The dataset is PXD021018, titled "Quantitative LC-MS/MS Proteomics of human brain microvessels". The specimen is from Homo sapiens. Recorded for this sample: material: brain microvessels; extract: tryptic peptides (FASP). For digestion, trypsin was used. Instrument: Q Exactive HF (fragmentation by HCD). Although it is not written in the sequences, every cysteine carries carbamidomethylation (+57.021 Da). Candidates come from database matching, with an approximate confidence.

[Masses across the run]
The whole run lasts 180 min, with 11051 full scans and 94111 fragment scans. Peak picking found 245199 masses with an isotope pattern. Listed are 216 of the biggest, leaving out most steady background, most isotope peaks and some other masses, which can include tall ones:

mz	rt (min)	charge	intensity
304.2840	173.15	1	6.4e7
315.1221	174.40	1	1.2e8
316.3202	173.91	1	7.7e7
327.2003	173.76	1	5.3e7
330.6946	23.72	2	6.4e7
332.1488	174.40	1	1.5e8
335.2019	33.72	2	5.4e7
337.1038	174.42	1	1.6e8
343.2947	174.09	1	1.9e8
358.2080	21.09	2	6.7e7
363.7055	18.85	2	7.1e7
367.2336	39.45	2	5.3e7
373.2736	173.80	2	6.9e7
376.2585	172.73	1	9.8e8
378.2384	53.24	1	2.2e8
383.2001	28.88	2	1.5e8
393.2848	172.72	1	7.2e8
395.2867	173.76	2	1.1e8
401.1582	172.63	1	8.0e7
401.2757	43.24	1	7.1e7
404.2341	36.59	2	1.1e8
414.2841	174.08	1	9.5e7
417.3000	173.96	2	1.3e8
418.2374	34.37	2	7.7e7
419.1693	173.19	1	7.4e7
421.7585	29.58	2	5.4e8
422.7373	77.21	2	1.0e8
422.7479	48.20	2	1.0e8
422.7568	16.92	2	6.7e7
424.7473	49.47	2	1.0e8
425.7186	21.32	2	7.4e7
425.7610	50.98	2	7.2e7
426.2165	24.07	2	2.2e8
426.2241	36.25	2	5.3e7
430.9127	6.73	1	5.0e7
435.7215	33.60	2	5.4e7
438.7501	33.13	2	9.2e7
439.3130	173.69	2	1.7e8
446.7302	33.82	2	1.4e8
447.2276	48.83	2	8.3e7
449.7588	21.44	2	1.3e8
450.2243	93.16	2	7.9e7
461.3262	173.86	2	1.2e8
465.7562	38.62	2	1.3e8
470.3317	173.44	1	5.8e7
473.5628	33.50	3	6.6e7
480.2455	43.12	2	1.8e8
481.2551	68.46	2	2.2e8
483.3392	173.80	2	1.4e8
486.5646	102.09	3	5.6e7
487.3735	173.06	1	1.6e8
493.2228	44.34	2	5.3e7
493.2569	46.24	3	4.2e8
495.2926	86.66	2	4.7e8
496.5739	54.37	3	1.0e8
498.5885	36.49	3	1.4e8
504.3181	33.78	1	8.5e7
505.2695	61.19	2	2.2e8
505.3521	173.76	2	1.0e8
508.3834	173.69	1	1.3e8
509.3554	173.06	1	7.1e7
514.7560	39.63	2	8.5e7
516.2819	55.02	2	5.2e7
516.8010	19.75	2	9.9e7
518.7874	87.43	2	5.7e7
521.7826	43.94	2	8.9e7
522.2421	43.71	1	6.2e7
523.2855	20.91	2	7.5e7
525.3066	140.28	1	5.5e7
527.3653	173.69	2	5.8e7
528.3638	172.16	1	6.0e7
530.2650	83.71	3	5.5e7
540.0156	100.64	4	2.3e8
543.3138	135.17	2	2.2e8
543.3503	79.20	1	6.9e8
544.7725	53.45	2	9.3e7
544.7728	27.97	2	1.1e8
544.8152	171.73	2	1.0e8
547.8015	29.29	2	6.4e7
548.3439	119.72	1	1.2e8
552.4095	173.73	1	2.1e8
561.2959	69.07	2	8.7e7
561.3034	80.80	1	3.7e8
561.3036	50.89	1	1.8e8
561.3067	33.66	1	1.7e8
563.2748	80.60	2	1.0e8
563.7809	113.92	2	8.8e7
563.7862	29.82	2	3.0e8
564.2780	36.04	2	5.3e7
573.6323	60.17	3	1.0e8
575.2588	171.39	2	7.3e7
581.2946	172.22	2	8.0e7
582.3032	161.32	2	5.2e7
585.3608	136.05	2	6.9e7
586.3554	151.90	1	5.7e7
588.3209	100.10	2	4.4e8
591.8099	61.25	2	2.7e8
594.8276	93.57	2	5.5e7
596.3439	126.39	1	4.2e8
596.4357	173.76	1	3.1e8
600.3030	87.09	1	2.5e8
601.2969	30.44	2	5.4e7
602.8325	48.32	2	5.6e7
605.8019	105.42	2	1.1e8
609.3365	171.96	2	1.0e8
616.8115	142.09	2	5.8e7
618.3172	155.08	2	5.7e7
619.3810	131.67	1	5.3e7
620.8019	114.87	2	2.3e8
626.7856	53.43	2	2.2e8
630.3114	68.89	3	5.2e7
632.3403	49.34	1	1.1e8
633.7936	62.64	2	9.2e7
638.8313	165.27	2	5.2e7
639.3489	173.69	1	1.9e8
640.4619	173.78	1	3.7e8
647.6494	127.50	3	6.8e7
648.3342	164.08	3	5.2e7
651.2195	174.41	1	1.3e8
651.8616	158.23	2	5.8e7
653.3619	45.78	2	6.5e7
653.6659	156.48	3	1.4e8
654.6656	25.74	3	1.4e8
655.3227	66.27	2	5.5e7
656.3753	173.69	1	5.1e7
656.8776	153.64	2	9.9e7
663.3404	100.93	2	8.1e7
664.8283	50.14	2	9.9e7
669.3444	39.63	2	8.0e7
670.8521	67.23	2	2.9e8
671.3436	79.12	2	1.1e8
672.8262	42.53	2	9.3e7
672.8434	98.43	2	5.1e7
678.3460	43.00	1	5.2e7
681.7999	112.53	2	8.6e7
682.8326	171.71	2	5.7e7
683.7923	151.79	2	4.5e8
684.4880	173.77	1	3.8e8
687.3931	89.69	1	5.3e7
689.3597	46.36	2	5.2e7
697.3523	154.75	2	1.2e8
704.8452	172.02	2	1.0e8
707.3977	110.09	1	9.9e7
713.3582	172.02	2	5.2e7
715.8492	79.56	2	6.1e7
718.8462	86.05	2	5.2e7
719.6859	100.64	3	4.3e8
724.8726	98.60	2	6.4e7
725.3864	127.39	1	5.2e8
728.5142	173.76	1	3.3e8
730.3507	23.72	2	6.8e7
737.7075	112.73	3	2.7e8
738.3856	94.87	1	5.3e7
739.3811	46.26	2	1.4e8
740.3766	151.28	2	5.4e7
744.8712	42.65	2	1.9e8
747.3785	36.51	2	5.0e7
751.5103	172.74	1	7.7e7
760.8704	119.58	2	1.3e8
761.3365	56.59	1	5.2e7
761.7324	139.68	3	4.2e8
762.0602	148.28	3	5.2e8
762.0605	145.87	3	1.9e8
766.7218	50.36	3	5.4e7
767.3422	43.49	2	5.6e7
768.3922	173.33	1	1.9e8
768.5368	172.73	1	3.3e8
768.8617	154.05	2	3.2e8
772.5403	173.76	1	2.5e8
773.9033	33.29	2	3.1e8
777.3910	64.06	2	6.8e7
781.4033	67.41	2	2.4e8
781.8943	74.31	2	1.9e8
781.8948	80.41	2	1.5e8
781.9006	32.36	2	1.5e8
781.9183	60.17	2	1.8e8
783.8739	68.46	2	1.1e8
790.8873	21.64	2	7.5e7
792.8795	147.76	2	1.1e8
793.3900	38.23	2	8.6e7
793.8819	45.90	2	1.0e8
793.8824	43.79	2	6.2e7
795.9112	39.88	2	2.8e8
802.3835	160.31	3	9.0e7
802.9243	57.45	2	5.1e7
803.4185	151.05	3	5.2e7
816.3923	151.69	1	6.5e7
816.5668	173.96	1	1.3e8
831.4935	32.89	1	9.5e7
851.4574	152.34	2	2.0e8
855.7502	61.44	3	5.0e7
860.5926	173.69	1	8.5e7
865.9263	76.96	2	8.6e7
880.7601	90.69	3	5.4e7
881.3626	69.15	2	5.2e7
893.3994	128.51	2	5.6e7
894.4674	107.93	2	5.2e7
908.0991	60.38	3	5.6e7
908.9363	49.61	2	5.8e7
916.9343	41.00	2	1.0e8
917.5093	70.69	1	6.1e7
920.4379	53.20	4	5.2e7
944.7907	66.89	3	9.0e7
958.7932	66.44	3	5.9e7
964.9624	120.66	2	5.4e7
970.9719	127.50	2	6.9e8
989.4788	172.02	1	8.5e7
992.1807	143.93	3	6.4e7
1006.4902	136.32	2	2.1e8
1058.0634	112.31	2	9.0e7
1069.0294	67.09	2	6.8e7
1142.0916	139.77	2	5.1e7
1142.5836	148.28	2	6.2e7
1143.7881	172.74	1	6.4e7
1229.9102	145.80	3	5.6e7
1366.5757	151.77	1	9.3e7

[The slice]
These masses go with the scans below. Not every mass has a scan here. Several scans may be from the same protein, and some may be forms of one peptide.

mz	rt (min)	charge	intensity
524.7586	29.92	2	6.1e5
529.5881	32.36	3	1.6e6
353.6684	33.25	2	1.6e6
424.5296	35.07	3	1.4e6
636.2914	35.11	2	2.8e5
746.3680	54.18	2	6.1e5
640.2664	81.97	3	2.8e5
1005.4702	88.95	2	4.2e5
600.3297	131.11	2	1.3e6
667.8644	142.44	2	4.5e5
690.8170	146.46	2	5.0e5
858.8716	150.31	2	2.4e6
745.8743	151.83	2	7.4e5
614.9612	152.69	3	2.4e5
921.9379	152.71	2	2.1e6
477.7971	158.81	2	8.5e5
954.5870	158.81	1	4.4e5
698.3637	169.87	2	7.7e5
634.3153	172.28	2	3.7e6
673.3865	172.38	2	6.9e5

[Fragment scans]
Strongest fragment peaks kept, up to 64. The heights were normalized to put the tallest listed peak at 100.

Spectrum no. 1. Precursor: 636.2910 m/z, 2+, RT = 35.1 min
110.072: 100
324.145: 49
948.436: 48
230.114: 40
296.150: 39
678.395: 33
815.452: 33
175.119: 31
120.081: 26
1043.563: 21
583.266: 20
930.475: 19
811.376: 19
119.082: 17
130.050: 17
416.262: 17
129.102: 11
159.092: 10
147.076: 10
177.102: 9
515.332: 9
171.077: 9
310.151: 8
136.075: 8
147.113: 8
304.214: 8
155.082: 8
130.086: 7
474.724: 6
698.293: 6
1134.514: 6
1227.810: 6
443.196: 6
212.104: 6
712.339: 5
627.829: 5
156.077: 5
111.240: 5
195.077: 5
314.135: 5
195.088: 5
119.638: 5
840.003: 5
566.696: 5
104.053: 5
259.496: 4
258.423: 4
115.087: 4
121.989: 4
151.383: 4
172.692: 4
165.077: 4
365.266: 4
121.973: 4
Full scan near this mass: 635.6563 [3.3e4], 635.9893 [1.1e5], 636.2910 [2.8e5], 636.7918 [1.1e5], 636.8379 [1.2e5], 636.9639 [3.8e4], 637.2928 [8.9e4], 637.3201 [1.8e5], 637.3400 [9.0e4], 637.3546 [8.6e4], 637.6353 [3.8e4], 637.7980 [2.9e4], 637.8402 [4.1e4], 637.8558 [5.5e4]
Peak identities:
y(1) +R	175.119
y(4) +MYN	583.266
y(5) +D	698.293
y(6) +L	811.376
y(7) +H	948.436
y(7) 2+	474.724
y(8) +W	1134.514
b(2) +HW	324.145
b(3)-H2O	443.196
a(2)	296.150
M immonium	104.053
H immonium	110.072
Y immonium	136.075
W immonium	159.092
Sequences that fit:
1. HWHLDMYNR, 0.99

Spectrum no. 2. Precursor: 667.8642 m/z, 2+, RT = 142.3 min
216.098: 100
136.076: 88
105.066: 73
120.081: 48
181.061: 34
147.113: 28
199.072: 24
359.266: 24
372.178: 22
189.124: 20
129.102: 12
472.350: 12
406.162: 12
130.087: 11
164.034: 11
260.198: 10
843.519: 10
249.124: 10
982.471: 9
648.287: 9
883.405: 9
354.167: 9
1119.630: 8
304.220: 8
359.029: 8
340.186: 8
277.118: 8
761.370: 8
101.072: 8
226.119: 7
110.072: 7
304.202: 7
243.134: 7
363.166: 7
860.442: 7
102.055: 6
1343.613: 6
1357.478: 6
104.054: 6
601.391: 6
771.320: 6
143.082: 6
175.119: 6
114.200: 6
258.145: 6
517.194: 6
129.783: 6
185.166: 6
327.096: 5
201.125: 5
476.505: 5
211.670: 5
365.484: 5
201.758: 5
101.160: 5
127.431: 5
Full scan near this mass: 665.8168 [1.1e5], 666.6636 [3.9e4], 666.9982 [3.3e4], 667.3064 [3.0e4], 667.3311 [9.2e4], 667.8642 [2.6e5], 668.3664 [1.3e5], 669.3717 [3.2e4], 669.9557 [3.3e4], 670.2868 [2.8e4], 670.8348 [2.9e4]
Peak identities:
y(1) +K	147.113
y(2) +L	260.198
y(3) +V	359.266
y(4) +I	472.350
y(5) +E	601.391
y(7) +EL	843.519
y(9) +FE	1119.630
b(2) +SQ	216.098
b(3) +F	363.166
y(1)-H2O	129.102
y(1)-NH3	130.087
b(2)-NH3	199.072
internal-EEL-H2O	354.167
internal-EEL	372.178
internal-FEE	406.162
Q immonium	101.072
E immonium	102.055
F immonium	120.081
Sequences that fit:
1. SQFEELEIVLK, 0.99

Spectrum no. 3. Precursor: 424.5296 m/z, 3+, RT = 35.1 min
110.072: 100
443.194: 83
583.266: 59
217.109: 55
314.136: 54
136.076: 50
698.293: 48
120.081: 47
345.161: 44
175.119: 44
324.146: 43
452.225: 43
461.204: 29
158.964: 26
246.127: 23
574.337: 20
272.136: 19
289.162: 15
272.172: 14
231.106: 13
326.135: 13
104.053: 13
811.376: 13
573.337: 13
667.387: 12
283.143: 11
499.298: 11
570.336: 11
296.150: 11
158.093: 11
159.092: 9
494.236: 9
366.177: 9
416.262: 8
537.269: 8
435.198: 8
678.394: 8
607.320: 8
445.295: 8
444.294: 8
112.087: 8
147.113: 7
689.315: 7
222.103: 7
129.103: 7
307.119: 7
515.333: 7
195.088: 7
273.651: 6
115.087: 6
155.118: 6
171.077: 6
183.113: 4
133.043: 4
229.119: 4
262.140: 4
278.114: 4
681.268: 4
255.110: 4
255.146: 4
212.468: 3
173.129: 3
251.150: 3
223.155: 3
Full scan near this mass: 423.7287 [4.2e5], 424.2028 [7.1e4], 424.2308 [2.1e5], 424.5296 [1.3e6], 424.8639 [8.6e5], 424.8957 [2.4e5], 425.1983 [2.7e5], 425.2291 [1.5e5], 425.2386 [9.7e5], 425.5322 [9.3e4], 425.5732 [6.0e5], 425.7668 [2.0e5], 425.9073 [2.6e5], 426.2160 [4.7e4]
The same neutral mass as scan 1, at another charge and at about the same time. Shared peaks include that scan's b(2), y(1), y(4), y(5) and y(6).
Peak identities:
y(1) +R	175.119
y(2) +N	289.162
y(3) +Y	452.225
y(4) +M	583.266
y(5) +D	698.293
y(6) +L	811.376
b(2) +HW	324.146
b(3) +H	461.204
b(3) 2+	231.106
b(5) +LD	689.315
b(5) 2+	345.161
y(1)-NH3	158.093
y(2)-NH3	272.136
y(3)-NH3	435.198
y(5)-NH3	681.268
b(3)-H2O	443.194
b(3)-H2O 2+	222.103
a(2)	296.150
internal-HL-CO	223.155
internal-LD	229.119
internal-HL	251.150
internal-YN	278.114
internal-HLD	366.177
M immonium	104.053
H immonium	110.072
R-NH3 immonium	112.087
Y immonium	136.076
W immonium	159.092
Sequences that fit:
1. HWHLDMYNR, 0.99

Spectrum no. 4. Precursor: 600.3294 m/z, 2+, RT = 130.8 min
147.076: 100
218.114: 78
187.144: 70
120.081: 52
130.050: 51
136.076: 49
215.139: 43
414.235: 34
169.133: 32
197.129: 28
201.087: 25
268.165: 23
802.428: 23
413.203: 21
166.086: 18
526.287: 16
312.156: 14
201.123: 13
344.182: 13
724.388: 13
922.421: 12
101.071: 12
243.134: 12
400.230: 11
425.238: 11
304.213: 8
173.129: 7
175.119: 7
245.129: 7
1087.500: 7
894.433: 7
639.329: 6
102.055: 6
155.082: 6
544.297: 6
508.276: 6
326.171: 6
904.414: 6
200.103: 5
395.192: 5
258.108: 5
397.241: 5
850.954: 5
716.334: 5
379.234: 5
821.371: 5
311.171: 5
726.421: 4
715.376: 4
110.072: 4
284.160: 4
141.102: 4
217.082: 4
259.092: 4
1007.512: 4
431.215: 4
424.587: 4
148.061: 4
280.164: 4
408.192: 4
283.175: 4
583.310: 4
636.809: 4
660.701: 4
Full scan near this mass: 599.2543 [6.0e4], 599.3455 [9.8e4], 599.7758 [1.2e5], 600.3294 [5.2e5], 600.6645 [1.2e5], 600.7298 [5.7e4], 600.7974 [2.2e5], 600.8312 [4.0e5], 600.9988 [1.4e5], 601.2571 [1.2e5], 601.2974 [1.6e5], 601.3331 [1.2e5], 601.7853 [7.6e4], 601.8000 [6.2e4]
Peak identities:
y(1) +Q	147.076
y(2) +A	218.114
y(4) +PV	414.235
b(2) +TI	215.139
b(3) +E	344.182
b(4) +S	431.215
b(5) +I	544.297
y(1)-NH3	130.050
y(2)-H2O	200.103
y(2)-NH3	201.087
y(6)-NH3	639.329
b(2)-H2O	197.129
b(3)-H2O	326.171
b(4)-H2O	413.203
b(5)-H2O	526.287
a(2)	187.144
internal-SI-CO	173.129
internal-SI	201.123
internal-ES	217.082
internal-IE	243.134
internal-PVA	268.165
Q immonium	101.071
E immonium	102.055
Sequences that fit:
1. TIESILEPVAQ, 0.99

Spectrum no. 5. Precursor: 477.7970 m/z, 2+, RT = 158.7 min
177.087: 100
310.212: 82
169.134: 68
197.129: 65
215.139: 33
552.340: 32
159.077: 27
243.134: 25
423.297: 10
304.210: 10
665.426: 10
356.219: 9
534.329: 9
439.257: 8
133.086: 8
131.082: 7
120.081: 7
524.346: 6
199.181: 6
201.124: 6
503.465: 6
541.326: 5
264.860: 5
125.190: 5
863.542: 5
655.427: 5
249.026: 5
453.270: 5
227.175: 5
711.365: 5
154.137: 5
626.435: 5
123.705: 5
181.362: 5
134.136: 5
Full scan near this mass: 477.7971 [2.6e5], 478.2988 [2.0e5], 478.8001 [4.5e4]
Peak identities:
y(2) +SA	177.087
b(2) +EL	243.134
b(3) +L	356.219
b(4) +P	453.270
b(5) +V	552.340
b(6) +L	665.426
y(2)-H2O	159.077
b(5)-H2O	534.329
a(2)	215.139
a(5)	524.346
internal-PV-CO	169.134
internal-PV	197.129
internal-LL-CO	199.181
internal-IS	201.124
internal-LL	227.175
internal-LPV	310.212
internal-LLPV	423.297
Sequences that fit:
1. ELLPVLISA, 0.99

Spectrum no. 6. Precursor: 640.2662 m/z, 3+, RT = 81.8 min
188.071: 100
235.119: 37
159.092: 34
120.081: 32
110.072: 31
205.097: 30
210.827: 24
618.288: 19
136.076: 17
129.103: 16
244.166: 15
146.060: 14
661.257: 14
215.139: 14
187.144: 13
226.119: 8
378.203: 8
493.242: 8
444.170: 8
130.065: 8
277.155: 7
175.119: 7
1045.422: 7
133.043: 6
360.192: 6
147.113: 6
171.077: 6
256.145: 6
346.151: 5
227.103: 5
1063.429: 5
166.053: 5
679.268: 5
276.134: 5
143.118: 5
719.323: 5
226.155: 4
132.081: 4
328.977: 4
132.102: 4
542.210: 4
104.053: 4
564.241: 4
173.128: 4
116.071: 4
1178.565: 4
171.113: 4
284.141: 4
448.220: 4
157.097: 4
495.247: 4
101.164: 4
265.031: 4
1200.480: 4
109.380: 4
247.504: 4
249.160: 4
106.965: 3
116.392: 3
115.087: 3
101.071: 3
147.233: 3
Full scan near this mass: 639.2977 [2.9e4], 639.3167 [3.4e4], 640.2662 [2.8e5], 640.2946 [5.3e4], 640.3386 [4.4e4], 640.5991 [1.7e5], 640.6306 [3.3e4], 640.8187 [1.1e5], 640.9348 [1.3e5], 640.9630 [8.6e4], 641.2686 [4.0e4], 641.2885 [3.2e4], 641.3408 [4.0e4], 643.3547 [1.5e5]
Peak identities:
y(1) +W	205.097
y(2) +A	276.134
b(2) +HP	235.119
b(5) +EAE	564.241
b(6) +D	679.268
b(10)	1063.429
b(11) +H	1200.480
b(3)-H2O	346.151
b(6)-H2O	661.257
b(10)-H2O	1045.422
internal-PWC	444.170
internal-PEAED	542.210
H immonium	110.072
C(cam) immonium	133.043
W immonium	159.092
Sequences that fit:
1. HPEAEDPSAEHPWCAW, 0.90

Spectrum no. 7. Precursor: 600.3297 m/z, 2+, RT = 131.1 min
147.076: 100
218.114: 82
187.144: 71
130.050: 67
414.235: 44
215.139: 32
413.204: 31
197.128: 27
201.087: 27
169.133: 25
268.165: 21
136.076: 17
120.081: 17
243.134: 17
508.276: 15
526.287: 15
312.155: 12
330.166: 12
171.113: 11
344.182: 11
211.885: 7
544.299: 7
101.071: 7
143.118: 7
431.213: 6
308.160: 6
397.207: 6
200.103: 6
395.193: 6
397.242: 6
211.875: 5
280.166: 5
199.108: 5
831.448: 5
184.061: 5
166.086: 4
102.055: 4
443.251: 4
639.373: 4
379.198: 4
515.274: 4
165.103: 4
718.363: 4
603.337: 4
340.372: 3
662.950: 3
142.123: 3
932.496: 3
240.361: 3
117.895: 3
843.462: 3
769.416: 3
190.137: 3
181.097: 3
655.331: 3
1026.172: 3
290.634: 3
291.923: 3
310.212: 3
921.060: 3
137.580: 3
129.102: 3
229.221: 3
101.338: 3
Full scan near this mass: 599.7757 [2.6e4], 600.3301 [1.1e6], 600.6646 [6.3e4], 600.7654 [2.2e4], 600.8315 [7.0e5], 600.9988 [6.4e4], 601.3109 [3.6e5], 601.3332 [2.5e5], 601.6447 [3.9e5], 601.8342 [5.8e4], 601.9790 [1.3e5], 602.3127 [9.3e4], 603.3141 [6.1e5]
Same precursor as scan 4 and at about the same time. Recurring here: that scan's b(2), b(3), b(4), b(5), y(1), y(2) and y(4).
Peak identities:
y(1) +Q	147.076
y(2) +A	218.114
y(4) +PV	414.235
b(2) +TI	215.139
b(3) +E	344.182
b(4) +S	431.213
b(5) +I	544.299
y(1)-NH3	130.050
y(2)-H2O	200.103
y(2)-NH3	201.087
y(4)-NH3	397.207
b(2)-H2O	197.128
b(4)-H2O	413.204
b(5)-H2O	526.287
b(6)-H2O	639.373
a(2)	187.144
internal-VA-CO	143.118
internal-VA	171.113
internal-IE	243.134
internal-PVA	268.165
internal-IES-H2O	312.155
internal-IES	330.166
internal-IESI	443.251
Q immonium	101.071
E immonium	102.055
Sequences that fit:
1. TIESILEPVAQ, 0.99

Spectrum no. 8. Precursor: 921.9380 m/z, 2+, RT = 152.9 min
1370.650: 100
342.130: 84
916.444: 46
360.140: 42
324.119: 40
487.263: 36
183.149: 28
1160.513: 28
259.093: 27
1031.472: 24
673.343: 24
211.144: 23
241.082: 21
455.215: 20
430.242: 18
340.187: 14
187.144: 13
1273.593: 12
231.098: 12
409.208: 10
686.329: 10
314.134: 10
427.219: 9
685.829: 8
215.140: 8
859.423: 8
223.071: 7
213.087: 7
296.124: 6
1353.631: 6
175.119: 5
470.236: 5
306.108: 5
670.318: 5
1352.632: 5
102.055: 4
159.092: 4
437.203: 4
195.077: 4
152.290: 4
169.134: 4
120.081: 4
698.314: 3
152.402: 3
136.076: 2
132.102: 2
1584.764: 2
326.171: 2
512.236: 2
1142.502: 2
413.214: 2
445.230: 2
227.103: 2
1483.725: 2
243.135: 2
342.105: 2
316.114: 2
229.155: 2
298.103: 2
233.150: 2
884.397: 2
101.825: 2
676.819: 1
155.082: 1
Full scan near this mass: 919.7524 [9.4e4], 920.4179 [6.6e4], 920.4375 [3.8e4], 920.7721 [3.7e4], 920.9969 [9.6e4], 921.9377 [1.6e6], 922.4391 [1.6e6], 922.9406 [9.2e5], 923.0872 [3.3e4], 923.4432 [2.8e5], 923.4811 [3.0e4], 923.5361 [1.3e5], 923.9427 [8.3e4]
Peak identities:
y(1) +R	175.119
y(4) +PGT	430.242
y(5) +G	487.263
y(6) +W	673.343
y(7) +W	859.423
y(8) +G	916.444
y(9) +D	1031.472
y(10) +E	1160.513
y(11) +L	1273.593
y(12) +P	1370.650
y(12) 2+	685.829
y(13) +L	1483.725
b(2) +EE	259.093
b(3) +T	360.140
y(4)-NH3	413.214
y(5)-NH3	470.236
y(10)-H2O	1142.502
y(12)-H2O	1352.632
y(12)-NH3	1353.631
y(12)-H2O 2+	676.819
b(2)-H2O	241.082
b(3)-H2O	342.130
b(4)-H2O	455.215
a(1)	102.055
a(2)	231.098
internal-GP	155.082
internal-LP-CO	183.149
internal-TL-CO	187.144
internal-LP	211.144
internal-TL	215.140
internal-LE	243.135
internal-PLE	340.187
internal-PLEDG	512.236
internal-PLEDGW	698.314
W immonium	159.092
y(12) 2+ isotope	686.329
Sequences that fit:
1. EETLPLEDGWWGPGTR, 0.99

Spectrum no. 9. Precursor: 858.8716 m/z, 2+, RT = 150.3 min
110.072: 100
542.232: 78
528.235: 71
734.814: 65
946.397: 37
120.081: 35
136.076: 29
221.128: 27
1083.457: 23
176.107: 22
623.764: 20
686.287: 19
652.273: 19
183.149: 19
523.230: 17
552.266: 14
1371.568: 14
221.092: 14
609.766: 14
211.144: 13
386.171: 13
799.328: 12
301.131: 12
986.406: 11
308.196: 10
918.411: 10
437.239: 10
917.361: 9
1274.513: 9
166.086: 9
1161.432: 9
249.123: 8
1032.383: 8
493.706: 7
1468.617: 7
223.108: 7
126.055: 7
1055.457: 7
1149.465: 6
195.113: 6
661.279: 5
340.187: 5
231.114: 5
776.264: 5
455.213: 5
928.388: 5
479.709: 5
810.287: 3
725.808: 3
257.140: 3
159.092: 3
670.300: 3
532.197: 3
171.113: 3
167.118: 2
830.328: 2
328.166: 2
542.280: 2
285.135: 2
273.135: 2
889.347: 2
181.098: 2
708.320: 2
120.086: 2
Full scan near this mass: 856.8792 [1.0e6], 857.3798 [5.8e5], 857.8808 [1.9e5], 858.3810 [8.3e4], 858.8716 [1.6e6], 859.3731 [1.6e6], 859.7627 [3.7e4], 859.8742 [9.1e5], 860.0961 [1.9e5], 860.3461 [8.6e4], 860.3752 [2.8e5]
Peak identities:
y(1) +F	166.086
y(2) +G	223.108
y(3) +Y	386.171
y(4) +H	523.230
y(5) +F	670.300
y(6) +C	830.328
y(7) +S	917.361
y(8) +D	1032.383
y(9) +E	1161.432
y(10) +L	1274.513
y(11) +P	1371.568
y(11) 2+	686.287
y(12) +P	1468.617
y(12) 2+	734.814
b(2) +FT	249.123
y(12)-H2O 2+	725.808
b(2)-H2O	231.114
b(3)-H2O	328.166
a(2)	221.128
internal-PP-CO	167.118
internal-PL-CO	183.149
internal-PP	195.113
internal-PL	211.144
internal-YG	221.092
internal-FH-CO	257.140
internal-HY-CO	273.135
internal-FH	285.135
internal-HY	301.131
internal-PPL	308.196
internal-PLE	340.187
internal-PPLE	437.239
internal-PLED	455.213
internal-SCFH	532.197
internal-PPLED	552.266
H immonium	110.072
F immonium	120.081
Y immonium	136.076
Sequences that fit:
1. FTPPLEDSCFHYGF, 0.99

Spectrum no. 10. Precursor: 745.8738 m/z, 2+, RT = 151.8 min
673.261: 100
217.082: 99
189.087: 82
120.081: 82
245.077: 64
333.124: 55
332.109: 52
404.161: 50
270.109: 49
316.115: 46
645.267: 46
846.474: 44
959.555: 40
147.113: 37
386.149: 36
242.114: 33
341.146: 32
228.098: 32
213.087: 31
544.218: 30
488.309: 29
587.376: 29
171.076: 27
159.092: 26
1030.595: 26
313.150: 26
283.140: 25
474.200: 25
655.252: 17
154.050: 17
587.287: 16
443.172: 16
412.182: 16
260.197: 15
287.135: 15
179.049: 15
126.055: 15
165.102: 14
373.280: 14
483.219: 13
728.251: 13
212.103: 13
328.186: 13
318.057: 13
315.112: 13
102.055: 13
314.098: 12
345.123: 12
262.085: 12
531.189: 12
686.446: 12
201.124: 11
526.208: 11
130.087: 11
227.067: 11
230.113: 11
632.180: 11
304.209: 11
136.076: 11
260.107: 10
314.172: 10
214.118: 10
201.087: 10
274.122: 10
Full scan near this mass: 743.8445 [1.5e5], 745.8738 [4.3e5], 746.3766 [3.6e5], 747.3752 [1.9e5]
Peak identities:
y(1) +K	147.113
y(2) +L	260.197
y(3) +L	373.280
y(4) +D	488.309
y(5) +V	587.376
y(6) +V	686.446
y(7) +C	846.474
y(8) +L	959.555
y(9) +A	1030.595
b(2) +SE	217.082
b(3) +D	332.109
b(6) +EAL	645.267
y(1)-NH3	130.087
b(3)-H2O	314.098
a(2)	189.087
internal-EAL	314.172
internal-DEA	316.115
internal-VDL	328.186
internal-EALC	474.200
E immonium	102.055
Sequences that fit:
1. SEDEALCVVDLLK, 0.99

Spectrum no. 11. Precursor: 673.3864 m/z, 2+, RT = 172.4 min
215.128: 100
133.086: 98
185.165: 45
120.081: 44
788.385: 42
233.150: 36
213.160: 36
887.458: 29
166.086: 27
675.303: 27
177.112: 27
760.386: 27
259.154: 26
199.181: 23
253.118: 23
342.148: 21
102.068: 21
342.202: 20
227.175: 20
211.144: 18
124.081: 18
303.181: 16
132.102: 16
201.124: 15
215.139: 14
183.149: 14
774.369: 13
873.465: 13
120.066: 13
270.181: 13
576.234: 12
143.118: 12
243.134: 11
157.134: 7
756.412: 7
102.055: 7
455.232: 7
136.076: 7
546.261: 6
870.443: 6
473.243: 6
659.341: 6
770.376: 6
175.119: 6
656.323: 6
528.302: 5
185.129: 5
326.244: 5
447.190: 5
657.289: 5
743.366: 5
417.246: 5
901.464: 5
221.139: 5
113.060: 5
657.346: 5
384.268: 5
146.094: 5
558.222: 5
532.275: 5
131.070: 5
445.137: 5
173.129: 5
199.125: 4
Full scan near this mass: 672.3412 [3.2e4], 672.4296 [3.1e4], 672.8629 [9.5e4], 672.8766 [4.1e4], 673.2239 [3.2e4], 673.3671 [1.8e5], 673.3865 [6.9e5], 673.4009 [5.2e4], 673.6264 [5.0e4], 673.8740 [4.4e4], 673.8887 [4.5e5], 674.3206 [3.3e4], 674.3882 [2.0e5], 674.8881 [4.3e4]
Peak identities:
y(1) +T	120.066
y(2) +I	233.150
b(2) +VL	213.160
b(3) +E	342.202
b(4) +M	473.243
b(6) +SD	675.303
b(7) +I	788.385
b(8) +V	887.458
y(1)-H2O	102.055
y(2)-H2O	215.139
b(4)-H2O	455.232
b(6)-H2O	657.289
b(7)-H2O	770.376
a(2)	185.165
a(7)	760.386
internal-IVL	326.244
internal-MSDI	447.190
Sequences that fit:
1. VLEMSDIVLLIT, 0.99

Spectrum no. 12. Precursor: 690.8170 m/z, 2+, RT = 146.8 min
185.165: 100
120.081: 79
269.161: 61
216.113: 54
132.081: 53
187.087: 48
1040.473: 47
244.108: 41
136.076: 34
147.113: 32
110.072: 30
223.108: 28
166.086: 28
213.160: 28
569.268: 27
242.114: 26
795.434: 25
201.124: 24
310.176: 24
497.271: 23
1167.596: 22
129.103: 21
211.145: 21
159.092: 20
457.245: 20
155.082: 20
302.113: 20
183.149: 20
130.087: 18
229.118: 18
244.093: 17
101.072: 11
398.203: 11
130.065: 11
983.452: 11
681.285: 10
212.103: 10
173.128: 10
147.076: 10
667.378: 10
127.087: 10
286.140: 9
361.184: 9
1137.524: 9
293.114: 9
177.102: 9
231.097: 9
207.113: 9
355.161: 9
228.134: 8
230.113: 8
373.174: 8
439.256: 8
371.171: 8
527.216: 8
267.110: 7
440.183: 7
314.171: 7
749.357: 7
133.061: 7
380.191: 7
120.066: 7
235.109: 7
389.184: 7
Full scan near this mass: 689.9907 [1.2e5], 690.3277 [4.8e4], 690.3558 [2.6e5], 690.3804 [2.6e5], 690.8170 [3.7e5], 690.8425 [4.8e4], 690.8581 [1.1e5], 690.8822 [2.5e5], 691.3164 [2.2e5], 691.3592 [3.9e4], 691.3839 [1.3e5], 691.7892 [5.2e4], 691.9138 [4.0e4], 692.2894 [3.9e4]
Peak identities:
y(1) +K	147.113
y(2) +Y	310.176
y(3) +F	457.245
y(5) +YE	749.357
y(7) +SF	983.452
y(8) +G	1040.473
y(9) +P	1137.524
y(9) 2+	569.268
b(2) +GW	244.108
y(1)-H2O	129.103
y(1)-NH3	130.087
a(2)	216.113
internal-PGS	242.114
internal-PGSF	389.184
internal-FYE	440.183
internal-SFYE	527.216
internal-PGSFYE	681.285
F immonium	120.081
Y immonium	136.076
W immonium	159.092
Sequences that fit:
1. GWPGSFYEFYK, 0.99

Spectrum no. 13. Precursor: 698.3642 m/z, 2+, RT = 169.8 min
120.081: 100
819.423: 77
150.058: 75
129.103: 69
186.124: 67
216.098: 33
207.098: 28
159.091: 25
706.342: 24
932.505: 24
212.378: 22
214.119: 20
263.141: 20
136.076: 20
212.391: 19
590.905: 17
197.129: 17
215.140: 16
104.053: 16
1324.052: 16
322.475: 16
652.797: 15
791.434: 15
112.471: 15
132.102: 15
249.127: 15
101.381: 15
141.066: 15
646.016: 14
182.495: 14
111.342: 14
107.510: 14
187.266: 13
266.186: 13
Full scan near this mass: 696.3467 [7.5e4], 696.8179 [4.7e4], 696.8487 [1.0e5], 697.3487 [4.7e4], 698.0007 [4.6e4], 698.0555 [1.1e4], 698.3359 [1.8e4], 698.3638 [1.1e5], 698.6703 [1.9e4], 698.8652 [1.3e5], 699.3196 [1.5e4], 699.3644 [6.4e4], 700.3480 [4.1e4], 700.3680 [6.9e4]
Peak identities:
y(1) +M	150.058
y(2) +V	249.127
b(6)	706.342
b(7) +L	819.423
b(8) +L	932.505
a(7)	791.434
M immonium	104.053
F immonium	120.081
Sequences that fit:
1. KFSLDDLLTNVM, 0.90

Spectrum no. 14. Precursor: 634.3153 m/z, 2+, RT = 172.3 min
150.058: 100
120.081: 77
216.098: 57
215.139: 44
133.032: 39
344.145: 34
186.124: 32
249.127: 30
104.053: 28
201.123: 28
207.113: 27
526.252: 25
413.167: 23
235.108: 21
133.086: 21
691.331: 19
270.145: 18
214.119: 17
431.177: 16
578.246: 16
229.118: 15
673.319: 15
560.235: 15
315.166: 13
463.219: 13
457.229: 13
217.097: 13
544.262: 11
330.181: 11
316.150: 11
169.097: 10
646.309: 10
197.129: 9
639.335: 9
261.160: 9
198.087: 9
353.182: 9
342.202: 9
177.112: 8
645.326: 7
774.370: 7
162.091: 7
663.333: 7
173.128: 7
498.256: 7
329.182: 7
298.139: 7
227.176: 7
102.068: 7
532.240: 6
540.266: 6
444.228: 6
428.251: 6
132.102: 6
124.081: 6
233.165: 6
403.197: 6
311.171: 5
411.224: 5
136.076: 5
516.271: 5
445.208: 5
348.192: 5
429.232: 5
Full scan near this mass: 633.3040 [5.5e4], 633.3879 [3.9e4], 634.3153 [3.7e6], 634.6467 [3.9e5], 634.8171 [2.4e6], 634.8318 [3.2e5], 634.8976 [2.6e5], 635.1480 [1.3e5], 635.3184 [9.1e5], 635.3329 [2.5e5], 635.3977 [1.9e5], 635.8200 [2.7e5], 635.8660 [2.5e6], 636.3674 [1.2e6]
Relative to scan 13, the neutral mass is about 128.10 Da lighter. Shared peaks include scan 13's y(1) and y(2). Moved by the same mass: scan 13's b(6) to 578.246 (b(5) here), b(7) to 691.331 (b(6) here).
Peak identities:
y(1) +M	150.058
y(2) +V	249.127
b(2) +FS	235.108
b(3) +L	348.192
b(4) +D	463.219
b(5) +D	578.246
b(6) +L	691.331
b(2)-H2O	217.097
b(3)-H2O	330.181
b(4)-H2O	445.208
b(5)-H2O	560.235
b(6)-H2O	673.319
a(2)	207.113
a(6)	663.333
internal-SLD-H2O	298.139
internal-LTN-H2O	311.171
internal-TNV	315.166
internal-SLD	316.150
internal-LTN	329.182
internal-DLL	342.202
internal-LDD	344.145
internal-LTNV	428.251
internal-SLDD	431.177
internal-LDDL	457.229
M immonium	104.053
F immonium	120.081
Sequences that fit:
1. FSLDDLLTNVM, 0.99

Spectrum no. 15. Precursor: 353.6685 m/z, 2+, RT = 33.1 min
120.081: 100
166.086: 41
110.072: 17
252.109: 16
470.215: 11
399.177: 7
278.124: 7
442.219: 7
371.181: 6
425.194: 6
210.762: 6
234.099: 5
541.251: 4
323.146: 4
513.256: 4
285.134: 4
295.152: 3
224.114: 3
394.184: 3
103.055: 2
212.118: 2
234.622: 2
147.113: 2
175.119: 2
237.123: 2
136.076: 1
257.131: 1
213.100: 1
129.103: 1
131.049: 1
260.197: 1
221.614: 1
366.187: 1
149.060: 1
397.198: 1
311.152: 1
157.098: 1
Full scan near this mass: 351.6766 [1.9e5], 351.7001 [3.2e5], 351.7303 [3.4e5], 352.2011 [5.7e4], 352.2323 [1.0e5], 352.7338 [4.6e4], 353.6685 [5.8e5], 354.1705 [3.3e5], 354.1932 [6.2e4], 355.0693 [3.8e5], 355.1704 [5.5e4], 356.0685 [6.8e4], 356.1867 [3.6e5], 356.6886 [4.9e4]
Peak identities:
y(1) +F	166.086
y(2) +A	237.123
b(3) +GGH	252.109
b(4) +F	399.177
b(5) +A	470.215
b(6) +A	541.251
b(3)-H2O	234.099
a(3)	224.114
a(4)	371.181
a(5)	442.219
a(6)	513.256
internal-HF	285.134
H immonium	110.072
F immonium	120.081
Sequences that fit:
1. GGHFAAF, 0.90

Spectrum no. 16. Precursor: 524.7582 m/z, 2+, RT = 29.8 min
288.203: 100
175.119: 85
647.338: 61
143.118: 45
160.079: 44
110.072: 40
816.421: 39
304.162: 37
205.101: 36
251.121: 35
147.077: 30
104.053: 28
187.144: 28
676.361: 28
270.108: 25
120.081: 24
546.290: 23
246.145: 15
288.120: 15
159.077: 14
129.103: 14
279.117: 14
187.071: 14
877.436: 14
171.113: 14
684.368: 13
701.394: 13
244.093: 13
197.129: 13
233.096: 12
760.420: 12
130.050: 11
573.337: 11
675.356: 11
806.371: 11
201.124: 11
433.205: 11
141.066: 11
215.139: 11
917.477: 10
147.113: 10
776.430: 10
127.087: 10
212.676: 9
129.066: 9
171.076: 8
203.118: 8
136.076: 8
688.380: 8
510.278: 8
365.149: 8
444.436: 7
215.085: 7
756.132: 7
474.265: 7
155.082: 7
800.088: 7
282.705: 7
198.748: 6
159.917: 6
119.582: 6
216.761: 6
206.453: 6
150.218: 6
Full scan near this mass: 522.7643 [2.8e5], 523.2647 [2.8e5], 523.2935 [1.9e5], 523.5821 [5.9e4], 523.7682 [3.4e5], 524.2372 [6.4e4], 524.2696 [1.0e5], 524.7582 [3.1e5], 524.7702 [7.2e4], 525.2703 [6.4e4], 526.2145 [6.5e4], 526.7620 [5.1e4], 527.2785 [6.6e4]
Peak identities:
y(1) +R	175.119
y(2) +L	288.203
y(4) +AD	474.265
y(5) +V	573.337
y(6) +Q	701.394
y(7) +D	816.421
y(8) +T	917.477
b(2) +MT	233.096
y(6)-NH3	684.368
b(2)-H2O	215.085
a(2)	205.101
M immonium	104.053
Sequences that fit:
1. MTDQVADLR, 0.99

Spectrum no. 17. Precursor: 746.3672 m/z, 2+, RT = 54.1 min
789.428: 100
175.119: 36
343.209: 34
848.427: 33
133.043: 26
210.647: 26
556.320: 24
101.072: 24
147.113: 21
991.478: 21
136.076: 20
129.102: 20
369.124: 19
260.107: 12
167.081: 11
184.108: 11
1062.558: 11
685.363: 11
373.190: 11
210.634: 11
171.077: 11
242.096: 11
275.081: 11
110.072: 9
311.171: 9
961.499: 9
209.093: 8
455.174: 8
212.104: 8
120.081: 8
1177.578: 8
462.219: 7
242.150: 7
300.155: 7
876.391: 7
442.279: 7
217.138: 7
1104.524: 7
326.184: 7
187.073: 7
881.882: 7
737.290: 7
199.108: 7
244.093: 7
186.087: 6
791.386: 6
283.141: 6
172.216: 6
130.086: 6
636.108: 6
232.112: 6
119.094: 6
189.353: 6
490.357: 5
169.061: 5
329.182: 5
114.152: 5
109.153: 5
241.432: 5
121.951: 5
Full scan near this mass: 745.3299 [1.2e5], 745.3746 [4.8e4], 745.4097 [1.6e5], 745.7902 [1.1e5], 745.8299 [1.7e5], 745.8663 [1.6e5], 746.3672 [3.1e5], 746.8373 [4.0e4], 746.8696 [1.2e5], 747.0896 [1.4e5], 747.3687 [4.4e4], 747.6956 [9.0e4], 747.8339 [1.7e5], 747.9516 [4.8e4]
Peak identities:
y(1) +R	175.119
y(3) +PA	343.209
y(4) +V	442.279
y(7) +PYS	789.428
y(9) +SD	991.478
b(2) +QM	260.107
b(3) +L	373.190
y(3)-NH3	326.184
b(2)-H2O	242.096
a(1)	101.072
a(2)	232.112
internal-LQS-H2O	311.171
internal-LQS	329.182
Y immonium	136.076
Sequences that fit:
1. QMLQSDPYSVPAR, 0.99

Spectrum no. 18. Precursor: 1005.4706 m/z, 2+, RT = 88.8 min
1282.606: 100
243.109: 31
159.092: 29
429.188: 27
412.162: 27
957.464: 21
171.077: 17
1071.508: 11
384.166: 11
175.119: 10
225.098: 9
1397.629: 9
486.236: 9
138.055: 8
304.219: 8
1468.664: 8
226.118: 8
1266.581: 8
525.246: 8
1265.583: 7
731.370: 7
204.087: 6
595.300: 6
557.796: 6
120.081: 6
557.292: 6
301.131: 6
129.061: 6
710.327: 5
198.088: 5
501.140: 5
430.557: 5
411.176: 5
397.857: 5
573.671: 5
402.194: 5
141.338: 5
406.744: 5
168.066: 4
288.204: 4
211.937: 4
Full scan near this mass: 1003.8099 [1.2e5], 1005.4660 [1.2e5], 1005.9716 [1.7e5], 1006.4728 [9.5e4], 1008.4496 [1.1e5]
Peak identities:
y(1) +R	175.119
y(2) +I	288.204
y(6)	731.370
y(8) +PE	957.464
y(10) +GG	1071.508
y(12) +PN	1282.606
y(13) +D	1397.629
y(14) +A	1468.664
b(2) +QN	243.109
b(3) +W	429.188
y(12)-NH3	1265.583
b(2)-H2O	225.098
b(3)-H2O	411.176
b(3)-NH3	412.162
b(4)-NH3	525.246
b(5)-H2O	595.300
b(6)-H2O	710.327
internal-NW	301.131
internal-WLAD	486.236
W immonium	159.092
y(12)-NH3 isotope	1266.581
Sequences that fit:
1. QNWLADPNGGPEGEEQIR, 0.99

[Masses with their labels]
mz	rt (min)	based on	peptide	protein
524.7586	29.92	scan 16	MTDQVADLR	VCL
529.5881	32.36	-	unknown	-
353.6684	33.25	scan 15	GGHFAAF	EPHX1
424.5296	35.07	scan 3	HWHLDMYNR	NDUFB8
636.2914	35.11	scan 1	HWHLDMYNR	NDUFB8
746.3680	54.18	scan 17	QMLQSDPYSVPAR	VCL
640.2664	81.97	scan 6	HPEAEDPSAEHPWCAW	GNL1
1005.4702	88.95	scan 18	QNWLADPNGGPEGEEQIR	VCL
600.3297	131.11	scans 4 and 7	TIESILEPVAQ	VCL
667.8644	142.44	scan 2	SQFEELEIVLK	KTN1
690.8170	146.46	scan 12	GWPGSFYEFYK	EPHX1
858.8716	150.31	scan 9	FTPPLEDSCFHYGF	EPHX1
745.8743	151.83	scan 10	SEDEALCVVDLLK	KTN1
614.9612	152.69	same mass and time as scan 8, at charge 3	EETLPLEDGWWGPGTR	EPHX1
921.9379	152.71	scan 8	EETLPLEDGWWGPGTR	EPHX1
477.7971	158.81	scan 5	ELLPVLISA	VCL
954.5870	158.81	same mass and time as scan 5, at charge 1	ELLPVLISA	VCL
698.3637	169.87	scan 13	KFSLDDLLTNVM	EPHX1
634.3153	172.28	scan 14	FSLDDLLTNVM	EPHX1
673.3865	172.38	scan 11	VLEMSDIVLLIT	GNL1

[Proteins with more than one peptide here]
- Scans 2 and 10: 2 peptides of Kinectin (KTN1, Q86UP2). These scans cover residues 297-309 and 926-936 of its 1357 residues.
- Scans 4, 5, 7, 16, 17 and 18: 5 peptides of Vinculin (VCL, P18206). These scans cover residues 8-18, 93-105, 200-208, 331-339 and 392-409 of its 1134 residues.
- Scans 6 and 11: 2 peptides of Guanine nucleotide-binding protein-like 1 (GNL1, P36915). These scans cover residues 184-195 and 461-476 of its 607 residues.
- Scans 8, 9, 12, 13, 14 and 15: 6 peptides of Epoxide hydrolase 1 (EPHX1, P07099). These scans cover residues 24-39, 72-85, 149-159, 348-359 and 429-435 of its 455 residues.